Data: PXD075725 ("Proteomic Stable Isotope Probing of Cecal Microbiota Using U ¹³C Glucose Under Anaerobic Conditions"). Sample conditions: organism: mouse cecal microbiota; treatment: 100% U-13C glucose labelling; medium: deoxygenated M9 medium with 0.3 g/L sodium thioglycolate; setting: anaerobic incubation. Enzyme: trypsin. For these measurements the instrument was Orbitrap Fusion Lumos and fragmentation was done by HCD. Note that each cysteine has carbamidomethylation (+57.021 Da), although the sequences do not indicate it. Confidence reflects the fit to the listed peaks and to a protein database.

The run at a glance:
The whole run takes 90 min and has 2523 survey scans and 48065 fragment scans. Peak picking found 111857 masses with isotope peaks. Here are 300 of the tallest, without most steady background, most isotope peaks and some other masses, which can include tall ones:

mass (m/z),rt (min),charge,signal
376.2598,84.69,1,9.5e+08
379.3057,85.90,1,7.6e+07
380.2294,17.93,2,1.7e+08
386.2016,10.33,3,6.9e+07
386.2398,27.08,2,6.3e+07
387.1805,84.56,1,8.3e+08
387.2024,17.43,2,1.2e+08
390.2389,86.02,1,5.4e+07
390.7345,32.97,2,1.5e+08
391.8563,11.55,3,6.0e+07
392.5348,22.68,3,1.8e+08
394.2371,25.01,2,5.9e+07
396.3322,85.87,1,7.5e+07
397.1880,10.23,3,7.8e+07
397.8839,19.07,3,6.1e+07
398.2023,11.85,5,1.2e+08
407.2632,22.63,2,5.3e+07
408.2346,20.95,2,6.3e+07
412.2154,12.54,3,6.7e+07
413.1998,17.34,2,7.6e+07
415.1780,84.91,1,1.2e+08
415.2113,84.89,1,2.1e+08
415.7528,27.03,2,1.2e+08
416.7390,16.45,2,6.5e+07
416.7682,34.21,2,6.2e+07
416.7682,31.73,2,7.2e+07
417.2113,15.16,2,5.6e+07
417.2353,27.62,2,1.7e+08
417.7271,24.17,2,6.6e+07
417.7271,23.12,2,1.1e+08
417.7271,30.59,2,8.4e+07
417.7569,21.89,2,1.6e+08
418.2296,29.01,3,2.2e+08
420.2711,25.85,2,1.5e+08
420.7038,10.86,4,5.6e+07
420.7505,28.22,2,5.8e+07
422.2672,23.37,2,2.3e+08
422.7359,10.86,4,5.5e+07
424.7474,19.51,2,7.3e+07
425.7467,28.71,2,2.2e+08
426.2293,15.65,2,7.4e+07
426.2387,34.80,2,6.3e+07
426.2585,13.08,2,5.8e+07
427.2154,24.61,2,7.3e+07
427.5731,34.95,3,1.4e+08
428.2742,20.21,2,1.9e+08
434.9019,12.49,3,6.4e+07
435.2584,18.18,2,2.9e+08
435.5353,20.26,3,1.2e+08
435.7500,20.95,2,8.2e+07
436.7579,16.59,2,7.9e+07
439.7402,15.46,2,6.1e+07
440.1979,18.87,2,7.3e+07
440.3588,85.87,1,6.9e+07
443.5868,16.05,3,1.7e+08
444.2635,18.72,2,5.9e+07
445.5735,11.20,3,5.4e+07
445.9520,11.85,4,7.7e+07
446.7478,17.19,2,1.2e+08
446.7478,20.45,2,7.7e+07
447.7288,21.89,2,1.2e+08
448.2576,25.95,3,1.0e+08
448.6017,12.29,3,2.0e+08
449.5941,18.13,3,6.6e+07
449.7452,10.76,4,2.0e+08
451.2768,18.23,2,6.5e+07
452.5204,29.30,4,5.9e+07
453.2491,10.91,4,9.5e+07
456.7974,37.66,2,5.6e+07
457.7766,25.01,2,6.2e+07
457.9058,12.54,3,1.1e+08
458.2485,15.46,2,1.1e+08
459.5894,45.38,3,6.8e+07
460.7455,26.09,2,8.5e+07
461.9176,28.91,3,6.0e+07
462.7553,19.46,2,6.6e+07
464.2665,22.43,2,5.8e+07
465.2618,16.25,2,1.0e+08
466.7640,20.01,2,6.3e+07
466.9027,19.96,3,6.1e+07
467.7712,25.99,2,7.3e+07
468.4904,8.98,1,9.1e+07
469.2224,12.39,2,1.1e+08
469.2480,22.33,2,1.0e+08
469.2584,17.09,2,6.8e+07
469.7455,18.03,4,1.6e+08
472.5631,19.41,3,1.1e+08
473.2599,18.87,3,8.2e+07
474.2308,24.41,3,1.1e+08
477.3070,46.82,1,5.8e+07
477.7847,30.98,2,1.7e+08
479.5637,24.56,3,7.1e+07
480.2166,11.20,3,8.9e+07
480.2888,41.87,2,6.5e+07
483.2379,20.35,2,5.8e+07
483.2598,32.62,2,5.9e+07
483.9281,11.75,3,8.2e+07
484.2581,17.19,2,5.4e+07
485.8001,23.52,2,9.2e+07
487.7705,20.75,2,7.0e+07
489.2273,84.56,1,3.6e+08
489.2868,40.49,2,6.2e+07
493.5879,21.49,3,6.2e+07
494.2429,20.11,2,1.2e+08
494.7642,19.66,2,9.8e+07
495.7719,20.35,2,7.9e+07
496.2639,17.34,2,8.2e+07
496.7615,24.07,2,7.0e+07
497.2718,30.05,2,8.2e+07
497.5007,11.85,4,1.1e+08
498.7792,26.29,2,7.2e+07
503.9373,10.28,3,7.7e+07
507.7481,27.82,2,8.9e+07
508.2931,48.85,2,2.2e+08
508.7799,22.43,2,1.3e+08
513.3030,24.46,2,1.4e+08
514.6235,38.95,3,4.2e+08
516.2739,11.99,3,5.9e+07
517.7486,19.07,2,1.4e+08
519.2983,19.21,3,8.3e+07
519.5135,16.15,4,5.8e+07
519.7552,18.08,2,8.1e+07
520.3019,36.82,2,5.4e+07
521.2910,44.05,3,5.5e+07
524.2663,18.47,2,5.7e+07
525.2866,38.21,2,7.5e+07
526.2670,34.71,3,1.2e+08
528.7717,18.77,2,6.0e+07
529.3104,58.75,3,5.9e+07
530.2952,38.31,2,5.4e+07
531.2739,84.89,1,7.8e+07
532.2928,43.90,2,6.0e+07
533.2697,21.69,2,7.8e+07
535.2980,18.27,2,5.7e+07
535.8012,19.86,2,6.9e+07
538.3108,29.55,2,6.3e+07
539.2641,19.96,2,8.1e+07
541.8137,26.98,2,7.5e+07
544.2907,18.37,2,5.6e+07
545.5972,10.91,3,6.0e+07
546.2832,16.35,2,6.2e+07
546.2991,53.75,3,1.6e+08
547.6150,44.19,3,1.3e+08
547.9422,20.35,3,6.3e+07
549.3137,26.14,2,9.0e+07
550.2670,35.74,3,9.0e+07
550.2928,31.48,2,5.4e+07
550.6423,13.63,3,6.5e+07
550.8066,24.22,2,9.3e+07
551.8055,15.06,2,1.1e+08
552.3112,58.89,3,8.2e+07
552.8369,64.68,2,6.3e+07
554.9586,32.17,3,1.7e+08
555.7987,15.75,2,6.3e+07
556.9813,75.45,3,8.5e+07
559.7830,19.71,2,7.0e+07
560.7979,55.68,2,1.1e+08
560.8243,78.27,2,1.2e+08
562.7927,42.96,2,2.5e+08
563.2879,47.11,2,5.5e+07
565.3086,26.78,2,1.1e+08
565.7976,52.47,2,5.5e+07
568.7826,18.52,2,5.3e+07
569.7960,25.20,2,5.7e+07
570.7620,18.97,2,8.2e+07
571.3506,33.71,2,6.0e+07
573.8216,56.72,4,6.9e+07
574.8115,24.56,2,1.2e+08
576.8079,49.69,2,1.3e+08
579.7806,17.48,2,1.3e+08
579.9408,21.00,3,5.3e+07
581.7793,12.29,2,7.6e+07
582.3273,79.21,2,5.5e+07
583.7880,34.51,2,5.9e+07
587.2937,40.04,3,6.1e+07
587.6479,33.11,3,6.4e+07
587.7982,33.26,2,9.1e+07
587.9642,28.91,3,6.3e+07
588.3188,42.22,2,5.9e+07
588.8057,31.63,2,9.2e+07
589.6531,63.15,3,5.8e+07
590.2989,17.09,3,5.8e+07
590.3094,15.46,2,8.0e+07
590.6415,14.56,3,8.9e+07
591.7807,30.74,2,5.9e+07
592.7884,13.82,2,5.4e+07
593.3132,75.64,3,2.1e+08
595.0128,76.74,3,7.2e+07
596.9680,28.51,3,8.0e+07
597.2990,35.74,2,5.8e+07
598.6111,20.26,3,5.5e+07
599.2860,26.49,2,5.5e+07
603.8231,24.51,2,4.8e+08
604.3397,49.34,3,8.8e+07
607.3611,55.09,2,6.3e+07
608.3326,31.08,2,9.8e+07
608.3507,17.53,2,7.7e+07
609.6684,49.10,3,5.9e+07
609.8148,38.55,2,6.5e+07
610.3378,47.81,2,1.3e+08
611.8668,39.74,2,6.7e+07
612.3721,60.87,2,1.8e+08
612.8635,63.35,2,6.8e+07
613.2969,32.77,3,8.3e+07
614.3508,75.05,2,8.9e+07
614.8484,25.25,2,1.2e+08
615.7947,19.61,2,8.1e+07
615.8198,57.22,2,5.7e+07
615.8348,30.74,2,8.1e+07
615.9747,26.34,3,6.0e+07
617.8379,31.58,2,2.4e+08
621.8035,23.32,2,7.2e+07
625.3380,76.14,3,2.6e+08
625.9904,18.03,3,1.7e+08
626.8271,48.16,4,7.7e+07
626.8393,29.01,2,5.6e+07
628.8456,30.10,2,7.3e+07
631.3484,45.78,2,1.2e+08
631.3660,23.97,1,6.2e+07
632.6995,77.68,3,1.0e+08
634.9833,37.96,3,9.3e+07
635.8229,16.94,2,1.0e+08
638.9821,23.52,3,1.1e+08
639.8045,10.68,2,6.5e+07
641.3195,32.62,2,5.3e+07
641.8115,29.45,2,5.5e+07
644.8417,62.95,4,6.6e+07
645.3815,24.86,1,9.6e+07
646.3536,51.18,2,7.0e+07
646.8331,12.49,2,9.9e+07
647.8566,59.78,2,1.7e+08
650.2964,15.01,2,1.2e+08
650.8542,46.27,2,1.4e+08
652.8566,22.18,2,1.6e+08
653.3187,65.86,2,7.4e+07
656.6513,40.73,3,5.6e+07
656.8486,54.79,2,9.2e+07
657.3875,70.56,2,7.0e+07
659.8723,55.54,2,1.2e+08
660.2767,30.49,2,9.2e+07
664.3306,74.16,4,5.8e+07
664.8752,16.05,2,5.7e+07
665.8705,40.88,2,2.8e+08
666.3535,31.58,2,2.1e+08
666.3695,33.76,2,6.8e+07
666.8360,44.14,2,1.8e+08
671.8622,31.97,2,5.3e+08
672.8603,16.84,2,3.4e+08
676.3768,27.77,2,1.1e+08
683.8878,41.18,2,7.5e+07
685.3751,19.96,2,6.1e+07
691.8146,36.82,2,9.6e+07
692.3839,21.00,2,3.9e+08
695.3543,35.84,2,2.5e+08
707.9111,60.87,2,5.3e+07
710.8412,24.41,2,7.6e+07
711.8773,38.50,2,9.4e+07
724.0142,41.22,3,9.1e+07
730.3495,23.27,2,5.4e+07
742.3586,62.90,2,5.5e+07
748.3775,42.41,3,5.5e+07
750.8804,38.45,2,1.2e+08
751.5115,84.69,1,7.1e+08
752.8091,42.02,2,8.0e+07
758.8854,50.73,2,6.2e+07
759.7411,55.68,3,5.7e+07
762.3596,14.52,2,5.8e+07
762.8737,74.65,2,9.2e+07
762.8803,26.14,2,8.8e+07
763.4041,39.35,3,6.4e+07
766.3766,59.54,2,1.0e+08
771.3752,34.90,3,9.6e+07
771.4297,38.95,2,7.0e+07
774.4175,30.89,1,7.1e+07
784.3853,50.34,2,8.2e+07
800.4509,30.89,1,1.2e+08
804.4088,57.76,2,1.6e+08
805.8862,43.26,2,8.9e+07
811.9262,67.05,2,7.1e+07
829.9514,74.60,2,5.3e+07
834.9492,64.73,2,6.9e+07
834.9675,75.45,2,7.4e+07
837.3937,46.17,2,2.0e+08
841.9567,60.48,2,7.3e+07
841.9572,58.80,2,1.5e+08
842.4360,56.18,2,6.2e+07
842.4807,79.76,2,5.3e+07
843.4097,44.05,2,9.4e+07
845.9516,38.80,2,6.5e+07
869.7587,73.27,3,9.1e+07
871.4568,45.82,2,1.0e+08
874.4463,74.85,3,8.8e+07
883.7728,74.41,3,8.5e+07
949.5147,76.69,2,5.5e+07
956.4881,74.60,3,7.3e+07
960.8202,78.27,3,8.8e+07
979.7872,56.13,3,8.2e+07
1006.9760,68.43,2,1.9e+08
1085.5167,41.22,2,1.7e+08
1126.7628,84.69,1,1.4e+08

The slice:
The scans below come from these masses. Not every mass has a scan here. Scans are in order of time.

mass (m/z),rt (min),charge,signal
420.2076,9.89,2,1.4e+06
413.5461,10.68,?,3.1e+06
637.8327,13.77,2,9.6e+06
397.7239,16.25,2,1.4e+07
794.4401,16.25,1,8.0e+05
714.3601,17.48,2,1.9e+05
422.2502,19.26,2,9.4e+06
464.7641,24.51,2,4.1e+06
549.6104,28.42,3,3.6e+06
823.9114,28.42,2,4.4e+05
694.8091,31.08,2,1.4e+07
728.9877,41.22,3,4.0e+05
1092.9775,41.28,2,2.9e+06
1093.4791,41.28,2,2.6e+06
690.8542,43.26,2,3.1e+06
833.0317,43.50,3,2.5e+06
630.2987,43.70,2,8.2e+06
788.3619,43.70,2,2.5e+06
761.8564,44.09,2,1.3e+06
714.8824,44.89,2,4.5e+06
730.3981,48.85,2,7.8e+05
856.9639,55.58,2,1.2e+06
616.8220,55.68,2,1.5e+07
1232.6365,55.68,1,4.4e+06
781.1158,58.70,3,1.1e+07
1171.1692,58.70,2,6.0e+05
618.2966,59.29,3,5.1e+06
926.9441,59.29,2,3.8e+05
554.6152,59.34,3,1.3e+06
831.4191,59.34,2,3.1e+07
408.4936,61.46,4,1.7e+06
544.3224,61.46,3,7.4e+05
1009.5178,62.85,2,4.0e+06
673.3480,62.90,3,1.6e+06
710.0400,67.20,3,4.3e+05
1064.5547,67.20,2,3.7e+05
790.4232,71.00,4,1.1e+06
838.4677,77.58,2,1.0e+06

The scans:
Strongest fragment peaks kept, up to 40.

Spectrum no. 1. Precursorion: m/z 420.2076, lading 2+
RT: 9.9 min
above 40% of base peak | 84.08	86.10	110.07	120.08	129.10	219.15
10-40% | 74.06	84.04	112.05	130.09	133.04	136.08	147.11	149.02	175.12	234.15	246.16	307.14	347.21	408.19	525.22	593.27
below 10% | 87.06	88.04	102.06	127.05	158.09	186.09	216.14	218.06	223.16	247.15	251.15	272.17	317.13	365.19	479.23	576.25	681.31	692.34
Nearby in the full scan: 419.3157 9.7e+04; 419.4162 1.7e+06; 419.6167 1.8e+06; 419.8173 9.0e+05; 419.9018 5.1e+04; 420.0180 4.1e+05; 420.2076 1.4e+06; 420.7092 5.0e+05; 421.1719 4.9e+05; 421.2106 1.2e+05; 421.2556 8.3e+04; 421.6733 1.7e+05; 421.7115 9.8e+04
Ranked matches:
#1 FVNATCK	99%
Matched peaks: 147.11 is y1 +K, 307.14 is y2 +C, 408.19 is y3 +T, 479.23 is y4 +A, 593.27 is y5 +N, 692.34 is y6 +V, 247.15 is b2 +FV, 129.10 is y1-H2O, 130.09 is y1-NH3, 576.25 is y5-NH3, 219.15 is a2, 74.06 is immonium T, 84.08 is immonium K-NH3, 87.06 is immonium N, 120.08 is immonium F, 133.04 is immonium C(cam)

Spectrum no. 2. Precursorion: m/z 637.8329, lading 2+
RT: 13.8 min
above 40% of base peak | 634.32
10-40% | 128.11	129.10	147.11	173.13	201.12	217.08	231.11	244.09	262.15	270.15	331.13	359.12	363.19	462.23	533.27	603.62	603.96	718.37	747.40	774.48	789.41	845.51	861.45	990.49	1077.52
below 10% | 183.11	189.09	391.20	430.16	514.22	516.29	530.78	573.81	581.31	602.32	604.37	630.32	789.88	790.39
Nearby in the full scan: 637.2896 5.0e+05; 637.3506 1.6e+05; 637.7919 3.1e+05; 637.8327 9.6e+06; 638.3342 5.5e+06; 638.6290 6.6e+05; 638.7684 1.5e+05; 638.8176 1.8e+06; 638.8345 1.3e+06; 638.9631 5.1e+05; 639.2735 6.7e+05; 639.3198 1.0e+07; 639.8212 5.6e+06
Ranked matches: none found

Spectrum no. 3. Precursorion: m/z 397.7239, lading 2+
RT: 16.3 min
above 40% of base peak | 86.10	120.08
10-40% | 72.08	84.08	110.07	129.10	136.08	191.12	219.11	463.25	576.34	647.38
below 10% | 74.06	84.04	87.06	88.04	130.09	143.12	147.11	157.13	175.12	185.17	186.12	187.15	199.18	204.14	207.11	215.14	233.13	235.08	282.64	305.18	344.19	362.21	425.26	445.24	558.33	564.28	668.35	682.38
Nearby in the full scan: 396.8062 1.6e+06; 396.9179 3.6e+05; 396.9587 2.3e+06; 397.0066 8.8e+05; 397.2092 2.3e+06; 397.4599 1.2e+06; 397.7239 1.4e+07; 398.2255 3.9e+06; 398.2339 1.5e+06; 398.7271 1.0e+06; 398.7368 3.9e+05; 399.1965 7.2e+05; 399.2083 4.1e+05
Ranked matches:
#1 FALTGTGK	99%
Matched peaks: 147.11 is y1 +K, 204.14 is y2 +G, 305.18 is y3 +T, 362.21 is y4 +G, 463.25 is y5 +T, 576.34 is y6 +L, 647.38 is y7 +A, 219.11 is b2 +FA, 129.10 is y1-H2O, 130.09 is y1-NH3, 186.12 is y2-H2O, 344.19 is y4-H2O, 445.24 is y5-H2O, 558.33 is y6-H2O, 191.12 is a2, 187.15 is internal LT-CO, 215.14 is internal LT, 74.06 is immonium T, 84.08 is immonium K-NH3, 86.10 is immonium L/I, 120.08 is immonium F

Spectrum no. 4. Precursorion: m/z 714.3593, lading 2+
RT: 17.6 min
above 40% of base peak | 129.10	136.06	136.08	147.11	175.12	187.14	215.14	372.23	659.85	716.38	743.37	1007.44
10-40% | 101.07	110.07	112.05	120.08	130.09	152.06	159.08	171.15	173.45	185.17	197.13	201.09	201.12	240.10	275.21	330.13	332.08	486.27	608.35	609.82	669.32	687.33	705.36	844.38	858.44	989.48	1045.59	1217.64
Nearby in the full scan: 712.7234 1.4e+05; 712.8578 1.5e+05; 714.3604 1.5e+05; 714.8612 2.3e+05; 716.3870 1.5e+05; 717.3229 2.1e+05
Ranked matches:
#1 QQLDSIGEANPQK	90%
Matched peaks: 147.11 is y1 +K, 372.23 is y3 +PQ, 486.27 is y4 +N, 743.37 is y7 +GEA, 129.10 is y1-H2O, 130.09 is y1-NH3, 669.32 is y6-NH3, 240.10 is b2-NH3, 101.07 is a1, 705.36 is parent-H2O(2+)

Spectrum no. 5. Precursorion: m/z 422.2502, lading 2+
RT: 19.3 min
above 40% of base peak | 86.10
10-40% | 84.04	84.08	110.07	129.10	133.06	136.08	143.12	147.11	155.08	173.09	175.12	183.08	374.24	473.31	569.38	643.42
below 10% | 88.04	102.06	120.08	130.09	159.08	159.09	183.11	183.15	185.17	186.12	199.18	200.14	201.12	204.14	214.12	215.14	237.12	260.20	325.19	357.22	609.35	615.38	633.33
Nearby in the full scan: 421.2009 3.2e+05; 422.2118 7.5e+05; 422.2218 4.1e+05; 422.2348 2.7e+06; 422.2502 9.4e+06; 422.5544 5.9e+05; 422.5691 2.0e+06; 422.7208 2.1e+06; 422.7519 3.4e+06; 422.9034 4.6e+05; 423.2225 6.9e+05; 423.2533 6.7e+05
Ranked matches: unknown

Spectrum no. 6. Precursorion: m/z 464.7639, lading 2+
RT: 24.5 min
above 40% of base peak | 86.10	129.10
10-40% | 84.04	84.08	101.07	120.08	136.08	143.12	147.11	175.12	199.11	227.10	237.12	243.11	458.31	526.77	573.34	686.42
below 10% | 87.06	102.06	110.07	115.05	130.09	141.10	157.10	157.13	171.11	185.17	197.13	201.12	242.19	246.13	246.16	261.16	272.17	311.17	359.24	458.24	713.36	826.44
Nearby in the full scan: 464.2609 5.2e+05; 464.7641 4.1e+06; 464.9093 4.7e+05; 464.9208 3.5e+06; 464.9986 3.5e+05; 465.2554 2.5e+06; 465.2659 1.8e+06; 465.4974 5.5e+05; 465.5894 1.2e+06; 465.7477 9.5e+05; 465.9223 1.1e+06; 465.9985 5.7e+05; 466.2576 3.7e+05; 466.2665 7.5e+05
Ranked matches:
#1 GGQLDVLAR	98%
Matched peaks: 175.12 is y1 +R, 246.16 is y2 +A, 359.24 is y3 +L, 458.31 is y4 +V, 573.34 is y5 +D, 686.42 is y6 +L, 115.05 is b2 +GG, 243.11 is b3 +Q, 87.06 is a2, 84.04 is immonium Q-NH3, 86.10 is immonium L/I, 101.07 is immonium Q

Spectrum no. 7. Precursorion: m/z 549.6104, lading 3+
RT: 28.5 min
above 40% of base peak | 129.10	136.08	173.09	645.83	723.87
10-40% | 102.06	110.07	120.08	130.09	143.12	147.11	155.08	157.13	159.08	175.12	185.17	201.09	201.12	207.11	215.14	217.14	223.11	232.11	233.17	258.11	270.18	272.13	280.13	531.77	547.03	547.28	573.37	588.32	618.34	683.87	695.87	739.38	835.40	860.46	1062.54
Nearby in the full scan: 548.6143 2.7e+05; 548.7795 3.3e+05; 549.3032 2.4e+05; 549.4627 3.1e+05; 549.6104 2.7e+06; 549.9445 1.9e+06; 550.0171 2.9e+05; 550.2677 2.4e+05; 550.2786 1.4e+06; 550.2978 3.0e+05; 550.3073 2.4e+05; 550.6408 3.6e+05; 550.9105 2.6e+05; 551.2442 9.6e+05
Ranked matches:
#1 AEGVDLSNDKMALQR	99%
Matched peaks: 175.12 is y1 +R, 618.34 is y5, 1062.54 is y9, 531.77 is y9(2+), 588.32 is y10(2+) +L, 645.83 is y11(2+) +D, 723.87 is y13(2+) +GV, 201.09 is b2 +AE, 258.11 is b3 +G, 173.09 is a2, 272.13 is internal GVD, 102.06 is immonium E

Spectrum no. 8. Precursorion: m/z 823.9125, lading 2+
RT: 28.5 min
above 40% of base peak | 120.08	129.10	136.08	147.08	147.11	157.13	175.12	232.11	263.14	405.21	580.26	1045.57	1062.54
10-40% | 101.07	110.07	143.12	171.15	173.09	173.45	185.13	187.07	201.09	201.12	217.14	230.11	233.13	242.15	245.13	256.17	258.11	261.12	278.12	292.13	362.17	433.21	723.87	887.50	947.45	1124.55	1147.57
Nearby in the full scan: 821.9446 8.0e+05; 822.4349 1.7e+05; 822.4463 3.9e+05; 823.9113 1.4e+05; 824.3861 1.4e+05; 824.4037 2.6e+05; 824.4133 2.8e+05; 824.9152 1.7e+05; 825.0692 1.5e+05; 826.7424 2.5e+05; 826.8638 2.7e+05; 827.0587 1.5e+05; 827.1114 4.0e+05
The same neutral mass as scan 7, in a different charge state and at about the same time. Shared peaks include that scan's b2, b3, y1, y9 and y13(2+).
Ranked matches:
#1 AEGVDLSNDKMALQR	90%
Matched peaks: 175.12 is y1 +R, 1062.54 is y9, 723.87 is y13(2+), 201.09 is b2 +AE, 258.11 is b3 +G, 173.09 is a2, 230.11 is a3, 101.07 is immonium Q

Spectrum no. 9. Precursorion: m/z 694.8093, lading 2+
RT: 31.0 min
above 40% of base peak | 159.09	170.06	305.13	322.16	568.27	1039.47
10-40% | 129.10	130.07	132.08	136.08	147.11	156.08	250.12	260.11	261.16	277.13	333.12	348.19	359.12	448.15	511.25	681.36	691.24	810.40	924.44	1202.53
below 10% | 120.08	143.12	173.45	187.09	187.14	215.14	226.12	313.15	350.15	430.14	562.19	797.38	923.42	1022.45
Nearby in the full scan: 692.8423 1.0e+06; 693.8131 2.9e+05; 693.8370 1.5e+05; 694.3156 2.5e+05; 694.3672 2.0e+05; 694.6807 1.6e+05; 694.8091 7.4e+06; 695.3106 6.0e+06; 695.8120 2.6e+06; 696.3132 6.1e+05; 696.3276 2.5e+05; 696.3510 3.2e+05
Ranked matches:
#1 WYDNEIGYSNK	99%
Matched peaks: 147.11 is y1 +K, 261.16 is y2 +N, 348.19 is y3 +S, 511.25 is y4 +Y, 568.27 is y5 +G, 681.36 is y6 +I, 810.40 is y7 +E, 924.44 is y8 +N, 1039.47 is y9 +D, 1202.53 is y10 +Y, 350.15 is b2 +WY, 129.10 is y1-H2O, 1022.45 is y9-NH3, 562.19 is b4-NH3, 691.24 is b5-NH3, 322.16 is a2, 359.12 is internal DNE, 136.08 is immonium Y, 159.09 is immonium W

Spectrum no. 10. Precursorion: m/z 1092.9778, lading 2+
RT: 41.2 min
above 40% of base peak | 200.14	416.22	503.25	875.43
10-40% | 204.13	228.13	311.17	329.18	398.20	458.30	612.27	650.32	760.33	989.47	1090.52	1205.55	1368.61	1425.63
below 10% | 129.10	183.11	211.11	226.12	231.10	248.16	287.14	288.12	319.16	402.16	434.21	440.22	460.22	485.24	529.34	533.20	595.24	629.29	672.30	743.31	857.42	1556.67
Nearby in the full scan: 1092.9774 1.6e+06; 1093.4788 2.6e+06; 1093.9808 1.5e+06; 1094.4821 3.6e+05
Ranked matches:
#1 NLTEGNMGYDTNPQFSPDGK	99%
Matched peaks: 204.13 is y2 +GK, 319.16 is y3 +D, 416.22 is y4 +P, 503.25 is y5 +S, 650.32 is y6 +F, 875.43 is y8 +PQ, 989.47 is y9 +N, 1090.52 is y10 +T, 1205.55 is y11 +D, 1368.61 is y12 +Y, 1425.63 is y13 +G, 1556.67 is y14 +M, 228.13 is b2 +NL, 329.18 is b3 +T, 629.29 is b6 +EGN, 760.33 is b7 +M, 129.10 is y1-H2O, 398.20 is y4-H2O, 485.24 is y5-H2O, 857.42 is y8-H2O, 211.11 is b2-NH3, 311.17 is b3-H2O, 440.22 is b4-H2O, 612.27 is b6-NH3, 743.31 is b7-NH3, 200.14 is a2, 226.12 is internal PQ, 231.10 is internal TE, 288.12 is internal TEG, 402.16 is internal TEGN, 460.22 is internal PQFS, 672.30 is internal PQFSPD

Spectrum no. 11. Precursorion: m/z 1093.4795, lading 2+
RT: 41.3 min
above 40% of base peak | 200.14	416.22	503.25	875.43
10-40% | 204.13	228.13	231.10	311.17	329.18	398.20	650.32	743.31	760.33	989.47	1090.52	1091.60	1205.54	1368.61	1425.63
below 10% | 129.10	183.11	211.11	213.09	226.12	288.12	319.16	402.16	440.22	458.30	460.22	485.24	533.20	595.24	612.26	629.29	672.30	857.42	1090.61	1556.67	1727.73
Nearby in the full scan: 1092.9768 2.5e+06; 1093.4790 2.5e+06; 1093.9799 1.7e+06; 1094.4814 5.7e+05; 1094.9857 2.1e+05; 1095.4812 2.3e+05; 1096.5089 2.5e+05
Ranked matches:
#1 NLTEGNMGYDTNPQFSPDGK selected as M+1	99%
Matched peaks: 204.13 is y2 +GK, 319.16 is y3 +D, 416.22 is y4 +P, 503.25 is y5 +S, 650.32 is y6 +F, 875.43 is y8 +PQ, 989.47 is y9 +N, 1090.52 is y10 +T, 1205.54 is y11 +D, 1368.61 is y12 +Y, 1425.63 is y13 +G, 1556.67 is y14 +M, 1727.73 is y16 +GN, 228.13 is b2 +NL, 329.18 is b3 +T, 629.29 is b6 +EGN, 760.33 is b7 +M, 129.10 is y1-H2O, 398.20 is y4-H2O, 485.24 is y5-H2O, 857.42 is y8-H2O, 211.11 is b2-NH3, 311.17 is b3-H2O, 440.22 is b4-H2O, 612.26 is b6-NH3, 743.31 is b7-NH3, 200.14 is a2, 213.09 is internal PD, 226.12 is internal PQ, 231.10 is internal TE, 288.12 is internal TEG, 402.16 is internal TEGN, 460.22 is internal PQFS, 672.30 is internal PQFSPD

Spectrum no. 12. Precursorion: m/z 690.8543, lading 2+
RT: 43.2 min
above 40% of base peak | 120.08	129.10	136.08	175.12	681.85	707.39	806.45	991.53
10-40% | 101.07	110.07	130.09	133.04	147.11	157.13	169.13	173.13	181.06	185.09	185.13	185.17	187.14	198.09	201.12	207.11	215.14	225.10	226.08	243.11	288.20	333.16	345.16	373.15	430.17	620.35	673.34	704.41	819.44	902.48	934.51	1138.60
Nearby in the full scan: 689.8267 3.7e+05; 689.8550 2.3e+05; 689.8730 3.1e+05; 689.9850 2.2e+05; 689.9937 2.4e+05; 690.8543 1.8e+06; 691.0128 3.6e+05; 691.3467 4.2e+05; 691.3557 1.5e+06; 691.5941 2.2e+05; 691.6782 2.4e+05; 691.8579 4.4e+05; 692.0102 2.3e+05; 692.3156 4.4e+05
Ranked matches:
#1 QNFGQVSNAFIR	99%
Matched peaks: 175.12 is y1 +R, 288.20 is y2 +I, 620.35 is y5 +NAF, 707.39 is y6 +S, 806.45 is y7 +V, 934.51 is y8 +Q, 991.53 is y9 +G, 1138.60 is y10 +F, 243.11 is b2 +QN, 225.10 is b2-H2O, 226.08 is b2-NH3, 373.15 is b3-NH3, 430.17 is b4-NH3, 101.07 is a1, 681.85 is parent-H2O(2+), 333.16 is internal FGQ, 120.08 is immonium F

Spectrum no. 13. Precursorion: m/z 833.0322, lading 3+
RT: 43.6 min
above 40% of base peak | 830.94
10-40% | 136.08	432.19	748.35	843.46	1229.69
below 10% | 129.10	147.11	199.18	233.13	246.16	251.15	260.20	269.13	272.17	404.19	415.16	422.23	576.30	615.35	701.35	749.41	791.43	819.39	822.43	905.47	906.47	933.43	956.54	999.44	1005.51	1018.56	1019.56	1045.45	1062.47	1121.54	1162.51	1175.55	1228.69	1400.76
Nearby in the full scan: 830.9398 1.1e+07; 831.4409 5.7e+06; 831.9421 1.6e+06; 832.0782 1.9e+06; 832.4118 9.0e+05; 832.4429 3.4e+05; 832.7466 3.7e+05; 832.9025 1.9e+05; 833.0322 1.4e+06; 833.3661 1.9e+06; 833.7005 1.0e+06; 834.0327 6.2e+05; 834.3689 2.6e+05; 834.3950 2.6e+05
Ranked matches:
#1 QDYKEYTAYCLENAGDSDNLK	99%
Matched peaks: 147.11 is y1 +K, 260.20 is y2 +L, 576.30 is y5 +SDN, 748.35 is y7 +GD, 819.39 is y8 +A, 933.43 is y9 +N, 1062.47 is y10 +E, 1175.55 is y11 +L, 999.44 is b8, 1162.51 is b9 +Y, 129.10 is y1-H2O, 1045.45 is y10-NH3, 136.08 is immonium Y

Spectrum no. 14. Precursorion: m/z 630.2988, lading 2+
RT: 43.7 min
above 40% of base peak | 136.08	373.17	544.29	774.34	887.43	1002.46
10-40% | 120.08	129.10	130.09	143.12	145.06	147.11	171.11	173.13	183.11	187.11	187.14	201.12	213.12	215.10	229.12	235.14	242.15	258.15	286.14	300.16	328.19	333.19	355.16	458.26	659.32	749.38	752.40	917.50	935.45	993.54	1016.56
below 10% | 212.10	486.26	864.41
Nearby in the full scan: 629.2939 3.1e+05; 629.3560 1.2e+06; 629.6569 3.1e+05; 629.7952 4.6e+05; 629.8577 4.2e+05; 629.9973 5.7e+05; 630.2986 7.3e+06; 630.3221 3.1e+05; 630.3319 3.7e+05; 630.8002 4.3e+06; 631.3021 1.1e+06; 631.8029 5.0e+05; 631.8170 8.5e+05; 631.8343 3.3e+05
Ranked matches:
#1 SGLDLDDPNWK	99%
Matched peaks: 147.11 is y1 +K, 333.19 is y2 +W, 544.29 is y4 +PN, 659.32 is y5 +D, 774.34 is y6 +D, 887.43 is y7 +L, 1002.46 is y8 +D, 145.06 is b2 +SG, 258.15 is b3 +L, 373.17 is b4 +D, 486.26 is b5 +L, 129.10 is y1-H2O, 130.09 is y1-NH3, 355.16 is b4-H2O, 458.26 is a5, 143.12 is internal GL-CO, 171.11 is internal GL, 201.12 is internal LD-CO, 212.10 is internal PN, 229.12 is internal LD, 286.14 is internal GLD

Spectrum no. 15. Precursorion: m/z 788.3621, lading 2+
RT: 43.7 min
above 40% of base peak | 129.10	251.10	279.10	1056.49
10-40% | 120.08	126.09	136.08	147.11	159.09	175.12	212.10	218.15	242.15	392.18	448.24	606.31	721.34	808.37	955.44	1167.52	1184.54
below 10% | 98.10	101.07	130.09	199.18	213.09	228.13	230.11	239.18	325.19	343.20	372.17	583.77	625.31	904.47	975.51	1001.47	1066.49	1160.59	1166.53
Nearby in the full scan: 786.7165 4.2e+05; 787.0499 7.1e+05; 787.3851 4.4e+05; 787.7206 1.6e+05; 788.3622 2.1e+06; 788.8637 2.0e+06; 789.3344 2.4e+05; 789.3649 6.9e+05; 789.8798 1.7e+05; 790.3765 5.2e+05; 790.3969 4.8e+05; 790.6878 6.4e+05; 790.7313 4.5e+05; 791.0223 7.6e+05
Ranked matches:
#1 DYIQTFSDSATEAK	99%
Matched peaks: 147.11 is y1 +K, 218.15 is y2 +A, 448.24 is y4 +TE, 606.31 is y6 +SA, 721.34 is y7 +D, 808.37 is y8 +S, 955.44 is y9 +F, 1056.49 is y10 +T, 1184.54 is y11 +Q, 279.10 is b2 +DY, 392.18 is b3 +I, 129.10 is y1-H2O, 130.09 is y1-NH3, 1166.53 is y11-H2O, 1167.52 is y11-NH3, 583.77 is y11-H2O(2+), 251.10 is a2, 212.10 is internal QT-H2O, 230.11 is internal QT, 242.15 is internal IQ, 325.19 is internal IQT-H2O, 343.20 is internal IQT, 101.07 is immonium Q, 120.08 is immonium F, 136.08 is immonium Y

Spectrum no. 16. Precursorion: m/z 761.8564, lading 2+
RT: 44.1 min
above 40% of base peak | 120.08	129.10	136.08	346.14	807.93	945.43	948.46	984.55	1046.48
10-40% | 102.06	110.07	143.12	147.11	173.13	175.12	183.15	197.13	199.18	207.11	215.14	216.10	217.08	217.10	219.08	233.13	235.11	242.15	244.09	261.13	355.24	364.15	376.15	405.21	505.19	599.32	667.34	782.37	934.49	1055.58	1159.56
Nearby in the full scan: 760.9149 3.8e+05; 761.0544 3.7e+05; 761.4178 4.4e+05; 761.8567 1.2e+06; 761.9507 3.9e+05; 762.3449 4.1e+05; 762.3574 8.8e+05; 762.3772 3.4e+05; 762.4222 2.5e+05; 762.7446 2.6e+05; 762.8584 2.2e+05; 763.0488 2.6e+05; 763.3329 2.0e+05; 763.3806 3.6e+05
Ranked matches:
#1 FSEITYDEVYTR	99%
Matched peaks: 175.12 is y1 +R, 667.34 is y5, 782.37 is y6 +D, 945.43 is y7 +Y, 1046.48 is y8 +T, 1159.56 is y9 +I, 235.11 is b2 +FS, 364.15 is b3 +E, 217.10 is b2-H2O, 346.14 is b3-H2O, 207.11 is a2, 197.13 is internal IT-H2O, 215.14 is internal IT, 217.08 is internal SE, 102.06 is immonium E, 120.08 is immonium F, 136.08 is immonium Y

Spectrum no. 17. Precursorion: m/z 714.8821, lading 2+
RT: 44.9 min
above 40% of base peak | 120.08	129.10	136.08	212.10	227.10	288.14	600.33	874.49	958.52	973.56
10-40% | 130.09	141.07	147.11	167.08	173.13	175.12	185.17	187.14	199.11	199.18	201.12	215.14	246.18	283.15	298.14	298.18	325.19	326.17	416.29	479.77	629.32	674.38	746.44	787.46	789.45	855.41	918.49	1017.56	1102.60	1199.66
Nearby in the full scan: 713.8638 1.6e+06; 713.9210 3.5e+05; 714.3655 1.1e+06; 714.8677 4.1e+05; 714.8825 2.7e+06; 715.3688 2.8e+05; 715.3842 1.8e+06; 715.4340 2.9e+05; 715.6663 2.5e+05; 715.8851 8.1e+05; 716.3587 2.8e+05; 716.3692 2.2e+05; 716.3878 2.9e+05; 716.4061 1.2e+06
Ranked matches:
#1 GTAPEVSLEEAVVK	99%
Matched peaks: 147.11 is y1 +K, 246.18 is y2 +V, 416.29 is y4 +AV, 674.38 is y6 +EE, 787.46 is y7 +L, 874.49 is y8 +S, 973.56 is y9 +V, 1102.60 is y10 +E, 1199.66 is y11 +P, 600.33 is y11(2+), 129.10 is y1-H2O, 130.09 is y1-NH3, 141.07 is b2-H2O, 212.10 is b3-H2O, 298.14 is internal APE, 326.17 is internal PEV

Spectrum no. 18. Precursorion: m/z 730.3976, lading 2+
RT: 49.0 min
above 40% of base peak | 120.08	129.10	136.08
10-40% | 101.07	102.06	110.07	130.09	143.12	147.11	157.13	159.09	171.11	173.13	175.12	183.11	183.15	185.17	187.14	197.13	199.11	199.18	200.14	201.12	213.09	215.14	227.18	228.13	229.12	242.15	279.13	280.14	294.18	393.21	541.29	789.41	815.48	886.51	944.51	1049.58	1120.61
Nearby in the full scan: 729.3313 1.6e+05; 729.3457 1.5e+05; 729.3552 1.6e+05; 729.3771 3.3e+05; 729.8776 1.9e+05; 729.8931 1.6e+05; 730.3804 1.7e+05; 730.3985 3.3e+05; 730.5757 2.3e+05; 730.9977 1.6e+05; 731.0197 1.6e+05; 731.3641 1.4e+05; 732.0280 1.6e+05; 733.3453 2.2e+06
Ranked matches:
#1 EPIAYAGVNSIGLR	85%
Matched peaks: 175.12 is y1 +R, 815.48 is y8, 886.51 is y9 +A, 1049.58 is y10 +Y, 1120.61 is y11 +A, 393.21 is b4-H2O, 102.06 is a1, 199.11 is a2, 228.13 is internal AGV, 136.08 is immonium Y

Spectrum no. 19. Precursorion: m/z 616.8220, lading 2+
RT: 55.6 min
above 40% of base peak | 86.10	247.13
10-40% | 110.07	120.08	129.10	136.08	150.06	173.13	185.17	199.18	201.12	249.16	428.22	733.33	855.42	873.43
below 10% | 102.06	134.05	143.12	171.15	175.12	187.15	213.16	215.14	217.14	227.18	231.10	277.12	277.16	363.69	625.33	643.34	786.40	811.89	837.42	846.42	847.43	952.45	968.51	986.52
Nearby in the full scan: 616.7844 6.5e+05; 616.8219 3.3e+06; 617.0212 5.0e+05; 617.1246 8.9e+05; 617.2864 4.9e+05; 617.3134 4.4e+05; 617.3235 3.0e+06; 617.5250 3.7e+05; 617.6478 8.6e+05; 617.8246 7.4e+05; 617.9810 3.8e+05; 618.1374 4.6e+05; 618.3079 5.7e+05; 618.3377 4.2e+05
Ranked matches:
#1 TVGSGQITEILD	90%
Matched peaks: 134.05 is y1 +D, 247.13 is y2 +L, 201.12 is b2 +TV, 643.34 is b7, 873.43 is b9 +TE, 986.52 is b10 +I, 625.33 is b7-H2O, 855.42 is b9-H2O, 968.51 is b10-H2O, 173.13 is a2, 187.15 is internal IT-CO, 199.18 is internal IL-CO, 215.14 is internal IT, 227.18 is internal IL, 231.10 is internal TE, 86.10 is immonium L/I, 102.06 is immonium E

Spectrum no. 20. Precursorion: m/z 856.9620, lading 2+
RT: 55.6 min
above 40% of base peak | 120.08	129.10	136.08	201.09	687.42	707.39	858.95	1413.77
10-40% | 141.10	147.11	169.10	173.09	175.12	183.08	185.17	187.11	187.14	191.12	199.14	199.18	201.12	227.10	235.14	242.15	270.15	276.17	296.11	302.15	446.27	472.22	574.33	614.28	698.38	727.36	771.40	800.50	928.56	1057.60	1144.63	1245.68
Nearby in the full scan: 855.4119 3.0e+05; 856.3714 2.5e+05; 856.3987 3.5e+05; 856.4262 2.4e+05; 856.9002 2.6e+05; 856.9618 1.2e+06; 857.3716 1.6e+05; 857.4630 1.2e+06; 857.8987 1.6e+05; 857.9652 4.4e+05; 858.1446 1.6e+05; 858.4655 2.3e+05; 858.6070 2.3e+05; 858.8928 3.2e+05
Ranked matches:
#1 EAVPATSEQILQGITR	99%
Matched peaks: 175.12 is y1 +R, 276.17 is y2 +T, 446.27 is y4 +GI, 574.33 is y5 +Q, 687.42 is y6 +L, 800.50 is y7 +I, 928.56 is y8 +Q, 1057.60 is y9 +E, 1144.63 is y10 +S, 1245.68 is y11 +T, 1413.77 is y13 +PA, 707.39 is y13(2+), 201.09 is b2 +EA, 698.38 is y13-H2O(2+), 183.08 is b2-H2O, 173.09 is a2, 141.10 is internal PA-CO, 169.10 is internal PA, 242.15 is internal QI, 270.15 is internal PAT, 614.28 is internal PATSEQ

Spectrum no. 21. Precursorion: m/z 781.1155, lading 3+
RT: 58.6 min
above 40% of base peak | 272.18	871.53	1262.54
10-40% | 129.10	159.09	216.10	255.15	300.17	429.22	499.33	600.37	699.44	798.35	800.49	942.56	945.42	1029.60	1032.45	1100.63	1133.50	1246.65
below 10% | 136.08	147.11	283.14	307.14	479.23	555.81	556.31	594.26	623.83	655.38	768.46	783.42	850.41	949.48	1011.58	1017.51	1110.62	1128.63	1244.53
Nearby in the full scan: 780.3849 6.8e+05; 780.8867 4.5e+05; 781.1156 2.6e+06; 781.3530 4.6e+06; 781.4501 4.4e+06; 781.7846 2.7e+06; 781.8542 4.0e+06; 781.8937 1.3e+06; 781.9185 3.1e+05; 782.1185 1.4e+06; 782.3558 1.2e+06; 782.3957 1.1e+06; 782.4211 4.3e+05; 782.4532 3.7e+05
Ranked matches:
#1 VKVGDGVIATSTLASAATVTPALAK	99%
Matched peaks: 147.11 is y1 +K, 499.33 is y5, 600.37 is y6 +T, 699.44 is y7 +V, 800.49 is y8 +T, 871.53 is y9 +A, 942.56 is y10 +A, 1029.60 is y11 +S, 1100.63 is y12 +A, 556.31 is b6, 655.38 is b7 +V, 768.46 is b8 +I, 1128.63 is b12, 129.10 is y1-H2O, 1011.58 is y11-H2O, 1110.62 is b12-H2O, 555.81 is b12-H2O(2+)
Probable co-eluting peptide: WIETSFGFDTACK, charge 2, m/z 781.35; its peaks: 300.17 is b2, 307.14 is y2, 429.22 is b3, 479.23 is y4, 594.26 is y5, 798.35 is y7, 945.42 is y8, 1032.45 is y9, 1133.50 is y10, 1262.54 is y11

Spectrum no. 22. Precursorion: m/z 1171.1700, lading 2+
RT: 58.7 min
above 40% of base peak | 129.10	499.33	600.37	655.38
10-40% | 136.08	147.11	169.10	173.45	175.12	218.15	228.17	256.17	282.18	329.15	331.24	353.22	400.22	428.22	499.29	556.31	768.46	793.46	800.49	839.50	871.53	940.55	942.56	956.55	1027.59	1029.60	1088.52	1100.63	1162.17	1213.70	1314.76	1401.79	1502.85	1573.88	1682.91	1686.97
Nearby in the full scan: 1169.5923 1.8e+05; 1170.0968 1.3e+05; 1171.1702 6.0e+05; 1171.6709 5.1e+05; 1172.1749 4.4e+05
The same neutral mass as scan 21, in a different charge state and at about the same time. Recurring here: that scan's y1, y5, y6, y8, y9, y10, y11 and y12.
Ranked matches:
#1 VKVGDGVIATSTLASAATVTPALAK	99%
Matched peaks: 147.11 is y1 +K, 218.15 is y2 +A, 331.24 is y3 +L, 499.33 is y5 +PA, 600.37 is y6 +T, 800.49 is y8 +TV, 871.53 is y9 +A, 942.56 is y10 +A, 1029.60 is y11 +S, 1100.63 is y12 +A, 1314.76 is y14 +TL, 1401.79 is y15 +S, 1502.85 is y16 +T, 1573.88 is y17 +A, 1686.97 is y18 +I, 228.17 is b2 +VK, 499.29 is b5 +VGD, 556.31 is b6 +G, 655.38 is b7 +V, 768.46 is b8 +I, 839.50 is b9 +A, 940.55 is b10 +T, 1027.59 is b11 +S, 129.10 is y1-H2O, 1162.17 is parent-H2O(2+), 169.10 is internal PA, 256.17 is internal ALA, 282.18 is internal PAL, 329.15 is internal VGDG, 353.22 is internal PALA, 400.22 is internal KVGD

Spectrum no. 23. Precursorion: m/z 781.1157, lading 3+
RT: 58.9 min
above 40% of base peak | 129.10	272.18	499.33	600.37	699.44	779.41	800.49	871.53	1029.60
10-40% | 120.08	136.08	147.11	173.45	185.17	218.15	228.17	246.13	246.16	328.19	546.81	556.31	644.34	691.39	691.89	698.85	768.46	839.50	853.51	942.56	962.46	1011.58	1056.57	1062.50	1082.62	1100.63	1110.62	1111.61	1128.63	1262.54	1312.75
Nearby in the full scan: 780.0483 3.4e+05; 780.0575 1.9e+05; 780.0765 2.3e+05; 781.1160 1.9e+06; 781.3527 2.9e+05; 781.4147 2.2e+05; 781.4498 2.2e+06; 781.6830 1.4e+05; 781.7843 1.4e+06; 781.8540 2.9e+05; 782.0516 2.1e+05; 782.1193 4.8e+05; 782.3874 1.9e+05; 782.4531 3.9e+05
Same neutral mass as scan 22, in a different charge state and at about the same time. Shared peaks include scan 22's y2, y5, y6, y8, y9, y10, y11 and y12.
Ranked matches:
#1 VKVGDGVIATSTLASAATVTPALAK	99%
Matched peaks: 147.11 is y1 +K, 218.15 is y2 +A, 499.33 is y5 +PAL, 600.37 is y6 +T, 699.44 is y7 +V, 800.49 is y8 +T, 871.53 is y9 +A, 942.56 is y10 +A, 1029.60 is y11 +S, 1100.63 is y12 +A, 228.17 is b2 +VK, 556.31 is b6, 768.46 is b8 +VI, 839.50 is b9 +A, 1128.63 is b12 +TST, 1312.75 is b14 +LA, 129.10 is y1-H2O, 853.51 is y9-H2O, 1011.58 is y11-H2O, 1082.62 is y12-H2O, 1110.62 is b12-H2O, 1111.61 is b12-NH3, 691.39 is b15-H2O(2+), 691.89 is b15-H2O(2+)+i

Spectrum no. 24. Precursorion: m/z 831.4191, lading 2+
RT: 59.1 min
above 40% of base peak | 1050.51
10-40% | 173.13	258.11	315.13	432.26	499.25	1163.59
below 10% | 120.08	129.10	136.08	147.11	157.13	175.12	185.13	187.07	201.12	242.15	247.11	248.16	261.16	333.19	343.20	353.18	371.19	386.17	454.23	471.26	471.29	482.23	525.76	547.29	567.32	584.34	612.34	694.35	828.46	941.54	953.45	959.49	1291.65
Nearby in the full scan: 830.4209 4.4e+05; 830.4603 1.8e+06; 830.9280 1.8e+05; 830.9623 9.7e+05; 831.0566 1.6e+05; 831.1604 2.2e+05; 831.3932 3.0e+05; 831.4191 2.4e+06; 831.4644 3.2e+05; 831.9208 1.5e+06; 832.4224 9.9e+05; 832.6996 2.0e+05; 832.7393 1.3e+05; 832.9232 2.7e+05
Ranked matches:
#1 IAGEQLPCVFDVSAR	99%
Matched peaks: 175.12 is y1 +R, 333.19 is y3 +SA, 432.26 is y4 +V, 547.29 is y5 +D, 694.35 is y6 +F, 953.45 is y8 +CV, 1050.51 is y9 +P, 525.76 is y9(2+), 1163.59 is y10 +L, 1291.65 is y11 +Q, 185.13 is b2 +IA, 242.15 is b3 +G, 371.19 is b4 +E, 499.25 is b5 +Q, 612.34 is b6 +L, 353.18 is b4-H2O, 482.23 is b5-NH3, 157.13 is a2, 343.20 is a4, 471.26 is a5, 584.34 is a6, 187.07 is internal GE, 258.11 is internal EQ, 315.13 is internal GEQ, 386.17 is internal AGEQ, 120.08 is immonium F
Probable co-eluting peptide: SIGPYSLITQQPLGGK, charge 2, m/z 829.96; its peaks: 147.11 is y1, 201.12 is b2, 261.16 is y3, 471.29 is y5, 828.46 is y8, 941.54 is y9

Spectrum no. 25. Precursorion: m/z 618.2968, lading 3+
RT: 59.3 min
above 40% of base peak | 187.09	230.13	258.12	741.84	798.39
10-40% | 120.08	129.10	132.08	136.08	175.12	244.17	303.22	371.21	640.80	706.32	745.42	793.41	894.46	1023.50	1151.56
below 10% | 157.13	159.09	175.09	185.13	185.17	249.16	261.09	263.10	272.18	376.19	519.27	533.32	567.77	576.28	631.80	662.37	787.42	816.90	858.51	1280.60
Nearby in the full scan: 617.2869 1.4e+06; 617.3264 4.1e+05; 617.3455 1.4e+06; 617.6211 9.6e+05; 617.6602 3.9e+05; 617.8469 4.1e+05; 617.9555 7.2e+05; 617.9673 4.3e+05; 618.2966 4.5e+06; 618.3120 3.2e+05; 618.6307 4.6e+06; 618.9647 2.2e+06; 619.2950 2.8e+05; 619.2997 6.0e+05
Ranked matches:
#1 AWIAMEQETMEMVKR	99%
Matched peaks: 175.12 is y1 +R, 303.22 is y2 +K, 533.32 is y4 +MV, 662.37 is y5 +E, 793.41 is y6 +M, 894.46 is y7 +T, 1023.50 is y8 +E, 1151.56 is y9 +Q, 576.28 is y9(2+), 1280.60 is y10 +E, 640.80 is y10(2+), 706.32 is y11(2+) +M, 741.84 is y12(2+) +A, 798.39 is y13(2+) +I, 258.12 is b2 +AW, 371.21 is b3 +I, 567.77 is y9-NH3(2+), 631.80 is y10-H2O(2+), 230.13 is a2, 157.13 is internal IA-CO, 185.13 is internal IA, 261.09 is internal ME, 159.09 is immonium W

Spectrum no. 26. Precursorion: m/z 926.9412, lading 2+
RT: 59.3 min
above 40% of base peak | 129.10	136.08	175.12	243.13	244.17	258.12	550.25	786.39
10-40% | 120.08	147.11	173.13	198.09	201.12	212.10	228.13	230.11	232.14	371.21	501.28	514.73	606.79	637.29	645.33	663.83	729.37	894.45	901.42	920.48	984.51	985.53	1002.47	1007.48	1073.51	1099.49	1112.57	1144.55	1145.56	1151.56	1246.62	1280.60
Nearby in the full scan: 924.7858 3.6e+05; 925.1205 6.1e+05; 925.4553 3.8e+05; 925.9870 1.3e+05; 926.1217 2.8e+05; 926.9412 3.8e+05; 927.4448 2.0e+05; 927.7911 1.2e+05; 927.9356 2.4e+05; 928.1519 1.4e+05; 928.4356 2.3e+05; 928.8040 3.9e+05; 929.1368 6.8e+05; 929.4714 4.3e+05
The same neutral mass as scan 25, in a different charge state and at about the same time. Shared peaks include scan 25's b2, b3, y1, y7, y9 and y10.
Ranked matches:
#1 AWIAMEQETMEMVKR	90%
Matched peaks: 175.12 is y1 +R, 894.45 is y7, 1151.56 is y9 +QE, 1280.60 is y10 +E, 258.12 is b2 +AW, 371.21 is b3 +I

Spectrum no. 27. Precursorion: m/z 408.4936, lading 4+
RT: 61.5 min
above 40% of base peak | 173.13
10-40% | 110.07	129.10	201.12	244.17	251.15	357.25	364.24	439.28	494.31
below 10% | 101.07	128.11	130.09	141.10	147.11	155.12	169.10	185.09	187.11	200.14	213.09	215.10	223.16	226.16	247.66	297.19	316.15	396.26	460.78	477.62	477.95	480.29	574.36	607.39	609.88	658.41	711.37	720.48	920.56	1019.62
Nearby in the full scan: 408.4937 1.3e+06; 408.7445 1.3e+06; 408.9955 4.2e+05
Ranked matches:
#1 TVDPAKVAELLHLPK	99%
Matched peaks: 147.11 is y1 +K, 244.17 is y2 +P, 357.25 is y3 +L, 494.31 is y4 +H, 247.66 is y4(2+), 607.39 is y5 +L, 720.48 is y6 +L, 920.56 is y8 +AE, 460.78 is y8(2+), 1019.62 is y9 +V, 574.36 is y10(2+) +K, 609.88 is y11(2+) +A, 658.41 is y12(2+) +P, 439.28 is y12(3+), 477.62 is y13(3+) +D, 201.12 is b2 +TV, 316.15 is b3 +D, 129.10 is y1-H2O, 130.09 is y1-NH3, 226.16 is y2-H2O, 173.13 is a2, 141.10 is internal PA-CO, 169.10 is internal PA, 185.09 is internal DP-CO, 187.11 is internal VD-CO, 200.14 is internal AK, 213.09 is internal DP, 215.10 is internal VD, 223.16 is internal LH-CO, 251.15 is internal LH, 297.19 is internal PAK, 364.24 is internal LLH, 396.26 is internal PAKV, 110.07 is immonium H, 477.95 is y13(3+)+i

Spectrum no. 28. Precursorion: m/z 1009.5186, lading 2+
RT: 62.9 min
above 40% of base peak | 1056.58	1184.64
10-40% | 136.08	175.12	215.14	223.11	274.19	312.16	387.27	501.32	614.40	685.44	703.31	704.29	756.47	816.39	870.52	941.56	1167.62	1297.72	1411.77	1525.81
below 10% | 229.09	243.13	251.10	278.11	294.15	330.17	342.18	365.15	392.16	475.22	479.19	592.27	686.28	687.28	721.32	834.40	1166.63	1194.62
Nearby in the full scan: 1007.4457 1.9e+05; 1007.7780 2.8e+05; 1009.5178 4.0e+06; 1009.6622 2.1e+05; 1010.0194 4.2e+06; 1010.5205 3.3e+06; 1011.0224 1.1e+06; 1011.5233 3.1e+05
Ranked matches:
#1 ELSYNNIQDANAALNIVR	99%
Matched peaks: 175.12 is y1 +R, 274.19 is y2 +V, 387.27 is y3 +I, 501.32 is y4 +N, 614.40 is y5 +L, 685.44 is y6 +A, 756.47 is y7 +A, 870.52 is y8 +N, 941.56 is y9 +A, 1056.58 is y10 +D, 1184.64 is y11 +Q, 1297.72 is y12 +I, 1411.77 is y13 +N, 1525.81 is y14 +N, 243.13 is b2 +EL, 330.17 is b3 +S, 721.32 is b6 +YNN, 834.40 is b7 +I, 1166.63 is y11-H2O, 1167.62 is y11-NH3, 312.16 is b3-H2O, 475.22 is b4-H2O, 703.31 is b6-H2O, 704.29 is b6-NH3, 816.39 is b7-H2O, 215.14 is a2, 223.11 is internal SY-CO, 229.09 is internal NN, 251.10 is internal SY, 278.11 is internal YN, 342.18 is internal NNI, 365.15 is internal SYN, 392.16 is internal YNN, 479.19 is internal SYNN, 136.08 is immonium Y

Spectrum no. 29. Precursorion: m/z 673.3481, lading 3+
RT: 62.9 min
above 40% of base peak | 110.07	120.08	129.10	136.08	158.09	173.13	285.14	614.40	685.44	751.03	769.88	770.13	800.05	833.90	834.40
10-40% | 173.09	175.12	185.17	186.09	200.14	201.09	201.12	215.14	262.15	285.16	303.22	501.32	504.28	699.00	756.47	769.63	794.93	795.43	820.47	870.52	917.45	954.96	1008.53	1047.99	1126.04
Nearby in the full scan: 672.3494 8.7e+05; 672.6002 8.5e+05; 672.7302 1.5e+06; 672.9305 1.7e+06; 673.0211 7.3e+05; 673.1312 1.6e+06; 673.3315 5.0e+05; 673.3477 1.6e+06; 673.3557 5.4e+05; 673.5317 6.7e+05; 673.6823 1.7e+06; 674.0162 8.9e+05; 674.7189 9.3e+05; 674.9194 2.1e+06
Same neutral mass as scan 28, in a different charge state and at about the same time. Shared peaks include that scan's b7, y1, y4, y5, y6, y7 and y8.
Ranked matches:
#1 ELSYNNIQDANAALNIVR	90%
Matched peaks: 175.12 is y1 +R, 501.32 is y4 +NIV, 614.40 is y5 +L, 685.44 is y6 +A, 756.47 is y7 +A, 870.52 is y8 +N, 834.40 is b7, 158.09 is y1-NH3, 215.14 is a2, 136.08 is immonium Y

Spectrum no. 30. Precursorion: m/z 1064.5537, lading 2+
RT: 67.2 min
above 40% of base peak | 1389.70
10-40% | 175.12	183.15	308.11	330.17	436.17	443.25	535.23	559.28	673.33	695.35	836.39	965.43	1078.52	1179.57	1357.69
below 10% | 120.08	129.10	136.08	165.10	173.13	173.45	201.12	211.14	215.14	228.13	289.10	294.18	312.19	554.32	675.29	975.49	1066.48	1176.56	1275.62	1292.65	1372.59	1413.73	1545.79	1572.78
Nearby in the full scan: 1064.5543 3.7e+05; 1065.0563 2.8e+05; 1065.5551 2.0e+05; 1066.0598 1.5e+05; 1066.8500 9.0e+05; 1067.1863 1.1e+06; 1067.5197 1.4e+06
Ranked matches:
#1 TVELINTPWVNNASAETLR	90%
Matched peaks: 175.12 is y1 +R, 975.49 is y9, 1357.69 is y12 +PWV, 1572.78 is y14 +NT, 201.12 is b2 +TV, 330.17 is b3 +E, 443.25 is b4 +L, 173.13 is a2

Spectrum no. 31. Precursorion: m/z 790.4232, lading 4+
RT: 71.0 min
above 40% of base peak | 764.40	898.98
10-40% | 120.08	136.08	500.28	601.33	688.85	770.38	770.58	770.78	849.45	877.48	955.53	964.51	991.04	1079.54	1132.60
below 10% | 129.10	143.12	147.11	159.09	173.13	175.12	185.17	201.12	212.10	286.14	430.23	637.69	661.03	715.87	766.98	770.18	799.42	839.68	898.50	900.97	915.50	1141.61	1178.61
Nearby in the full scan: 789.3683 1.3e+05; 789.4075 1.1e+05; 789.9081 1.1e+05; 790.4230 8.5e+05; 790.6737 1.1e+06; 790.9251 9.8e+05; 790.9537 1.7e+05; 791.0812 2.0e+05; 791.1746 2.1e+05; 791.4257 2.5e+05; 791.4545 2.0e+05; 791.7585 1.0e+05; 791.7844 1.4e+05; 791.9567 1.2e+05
Ranked matches:
#1 GYISADKNKNPELPIGVIAVDSIYTPVER	90%
Matched peaks: 175.12 is y1 +R, 500.28 is y4 +PVE, 601.33 is y5 +T, 764.40 is y6 +Y, 877.48 is y7 +I, 964.51 is y8 +S, 1079.54 is y9 +D, 1178.61 is y10 +V, 715.87 is b13(2+), 849.45 is b16(2+) +PIG, 898.98 is b17(2+) +V, 955.53 is b18(2+) +I, 991.04 is b19(2+) +A, 661.03 is b19(3+), 1141.61 is b22(2+) +VDS, 1132.60 is b22-H2O(2+), 173.13 is internal IS-CO, 201.12 is internal IS, 212.10 is internal NP, 286.14 is internal AVD, 136.08 is immonium Y

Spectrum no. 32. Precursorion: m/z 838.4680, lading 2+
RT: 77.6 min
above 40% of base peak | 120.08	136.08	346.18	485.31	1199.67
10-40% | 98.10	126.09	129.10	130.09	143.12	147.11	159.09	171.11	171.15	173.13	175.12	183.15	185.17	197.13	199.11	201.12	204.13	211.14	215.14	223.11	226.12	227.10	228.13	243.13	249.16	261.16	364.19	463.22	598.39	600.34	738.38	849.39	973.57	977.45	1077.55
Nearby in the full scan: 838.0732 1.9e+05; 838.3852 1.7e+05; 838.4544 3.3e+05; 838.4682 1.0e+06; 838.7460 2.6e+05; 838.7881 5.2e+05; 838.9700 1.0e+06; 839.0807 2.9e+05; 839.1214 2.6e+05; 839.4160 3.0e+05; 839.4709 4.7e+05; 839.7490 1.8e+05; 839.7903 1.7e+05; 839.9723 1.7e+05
Ranked matches:
#1 LSYLPEFLDLPQIK	99%
Matched peaks: 147.11 is y1 +K, 485.31 is y4 +PQI, 598.39 is y5 +L, 973.57 is y8 +FLD, 1199.67 is y10 +PE, 600.34 is y10(2+), 201.12 is b2 +LS, 364.19 is b3 +Y, 129.10 is y1-H2O, 130.09 is y1-NH3, 346.18 is b3-H2O, 173.13 is a2, 183.15 is internal LP-CO, 199.11 is internal PE-CO, 211.14 is internal LP, 226.12 is internal PQ, 227.10 is internal PE, 261.16 is internal FL, 120.08 is immonium F, 136.08 is immonium Y

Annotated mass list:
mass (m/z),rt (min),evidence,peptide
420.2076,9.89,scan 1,FVNATCK
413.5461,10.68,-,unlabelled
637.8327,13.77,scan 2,unlabelled
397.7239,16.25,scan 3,FALTGTGK
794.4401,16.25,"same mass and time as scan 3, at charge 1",FALTGTGK
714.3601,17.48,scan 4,QQLDSIGEANPQK
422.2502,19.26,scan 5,unlabelled
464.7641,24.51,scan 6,GGQLDVLAR
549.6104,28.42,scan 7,AEGVDLSNDKMALQR
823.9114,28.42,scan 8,AEGVDLSNDKMALQR
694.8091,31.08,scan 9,WYDNEIGYSNK
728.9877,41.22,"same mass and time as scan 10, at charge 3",NLTEGNMGYDTNPQFSPDGK
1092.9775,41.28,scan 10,NLTEGNMGYDTNPQFSPDGK
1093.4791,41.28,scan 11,NLTEGNMGYDTNPQFSPDGK selected as M+1
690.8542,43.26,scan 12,QNFGQVSNAFIR
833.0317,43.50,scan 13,QDYKEYTAYCLENAGDSDNLK
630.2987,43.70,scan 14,SGLDLDDPNWK
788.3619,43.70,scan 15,DYIQTFSDSATEAK
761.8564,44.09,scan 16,FSEITYDEVYTR
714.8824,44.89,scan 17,GTAPEVSLEEAVVK
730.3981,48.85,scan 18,EPIAYAGVNSIGLR
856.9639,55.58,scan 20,EAVPATSEQILQGITR
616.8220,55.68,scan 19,TVGSGQITEILD
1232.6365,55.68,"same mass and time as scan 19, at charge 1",TVGSGQITEILD
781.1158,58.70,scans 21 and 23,VKVGDGVIATSTLASAATVTPALAK
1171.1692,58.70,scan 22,VKVGDGVIATSTLASAATVTPALAK
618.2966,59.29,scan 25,AWIAMEQETMEMVKR
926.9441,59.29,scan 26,AWIAMEQETMEMVKR
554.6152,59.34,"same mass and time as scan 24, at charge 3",IAGEQLPCVFDVSAR
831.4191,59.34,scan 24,IAGEQLPCVFDVSAR
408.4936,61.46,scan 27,TVDPAKVAELLHLPK
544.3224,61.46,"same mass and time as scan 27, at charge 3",TVDPAKVAELLHLPK
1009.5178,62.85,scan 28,ELSYNNIQDANAALNIVR
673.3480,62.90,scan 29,ELSYNNIQDANAALNIVR
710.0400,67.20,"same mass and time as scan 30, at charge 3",TVELINTPWVNNASAETLR
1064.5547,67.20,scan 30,TVELINTPWVNNASAETLR
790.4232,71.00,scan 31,GYISADKNKNPELPIGVIAVDSIYTPVER
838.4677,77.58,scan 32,LSYLPEFLDLPQIK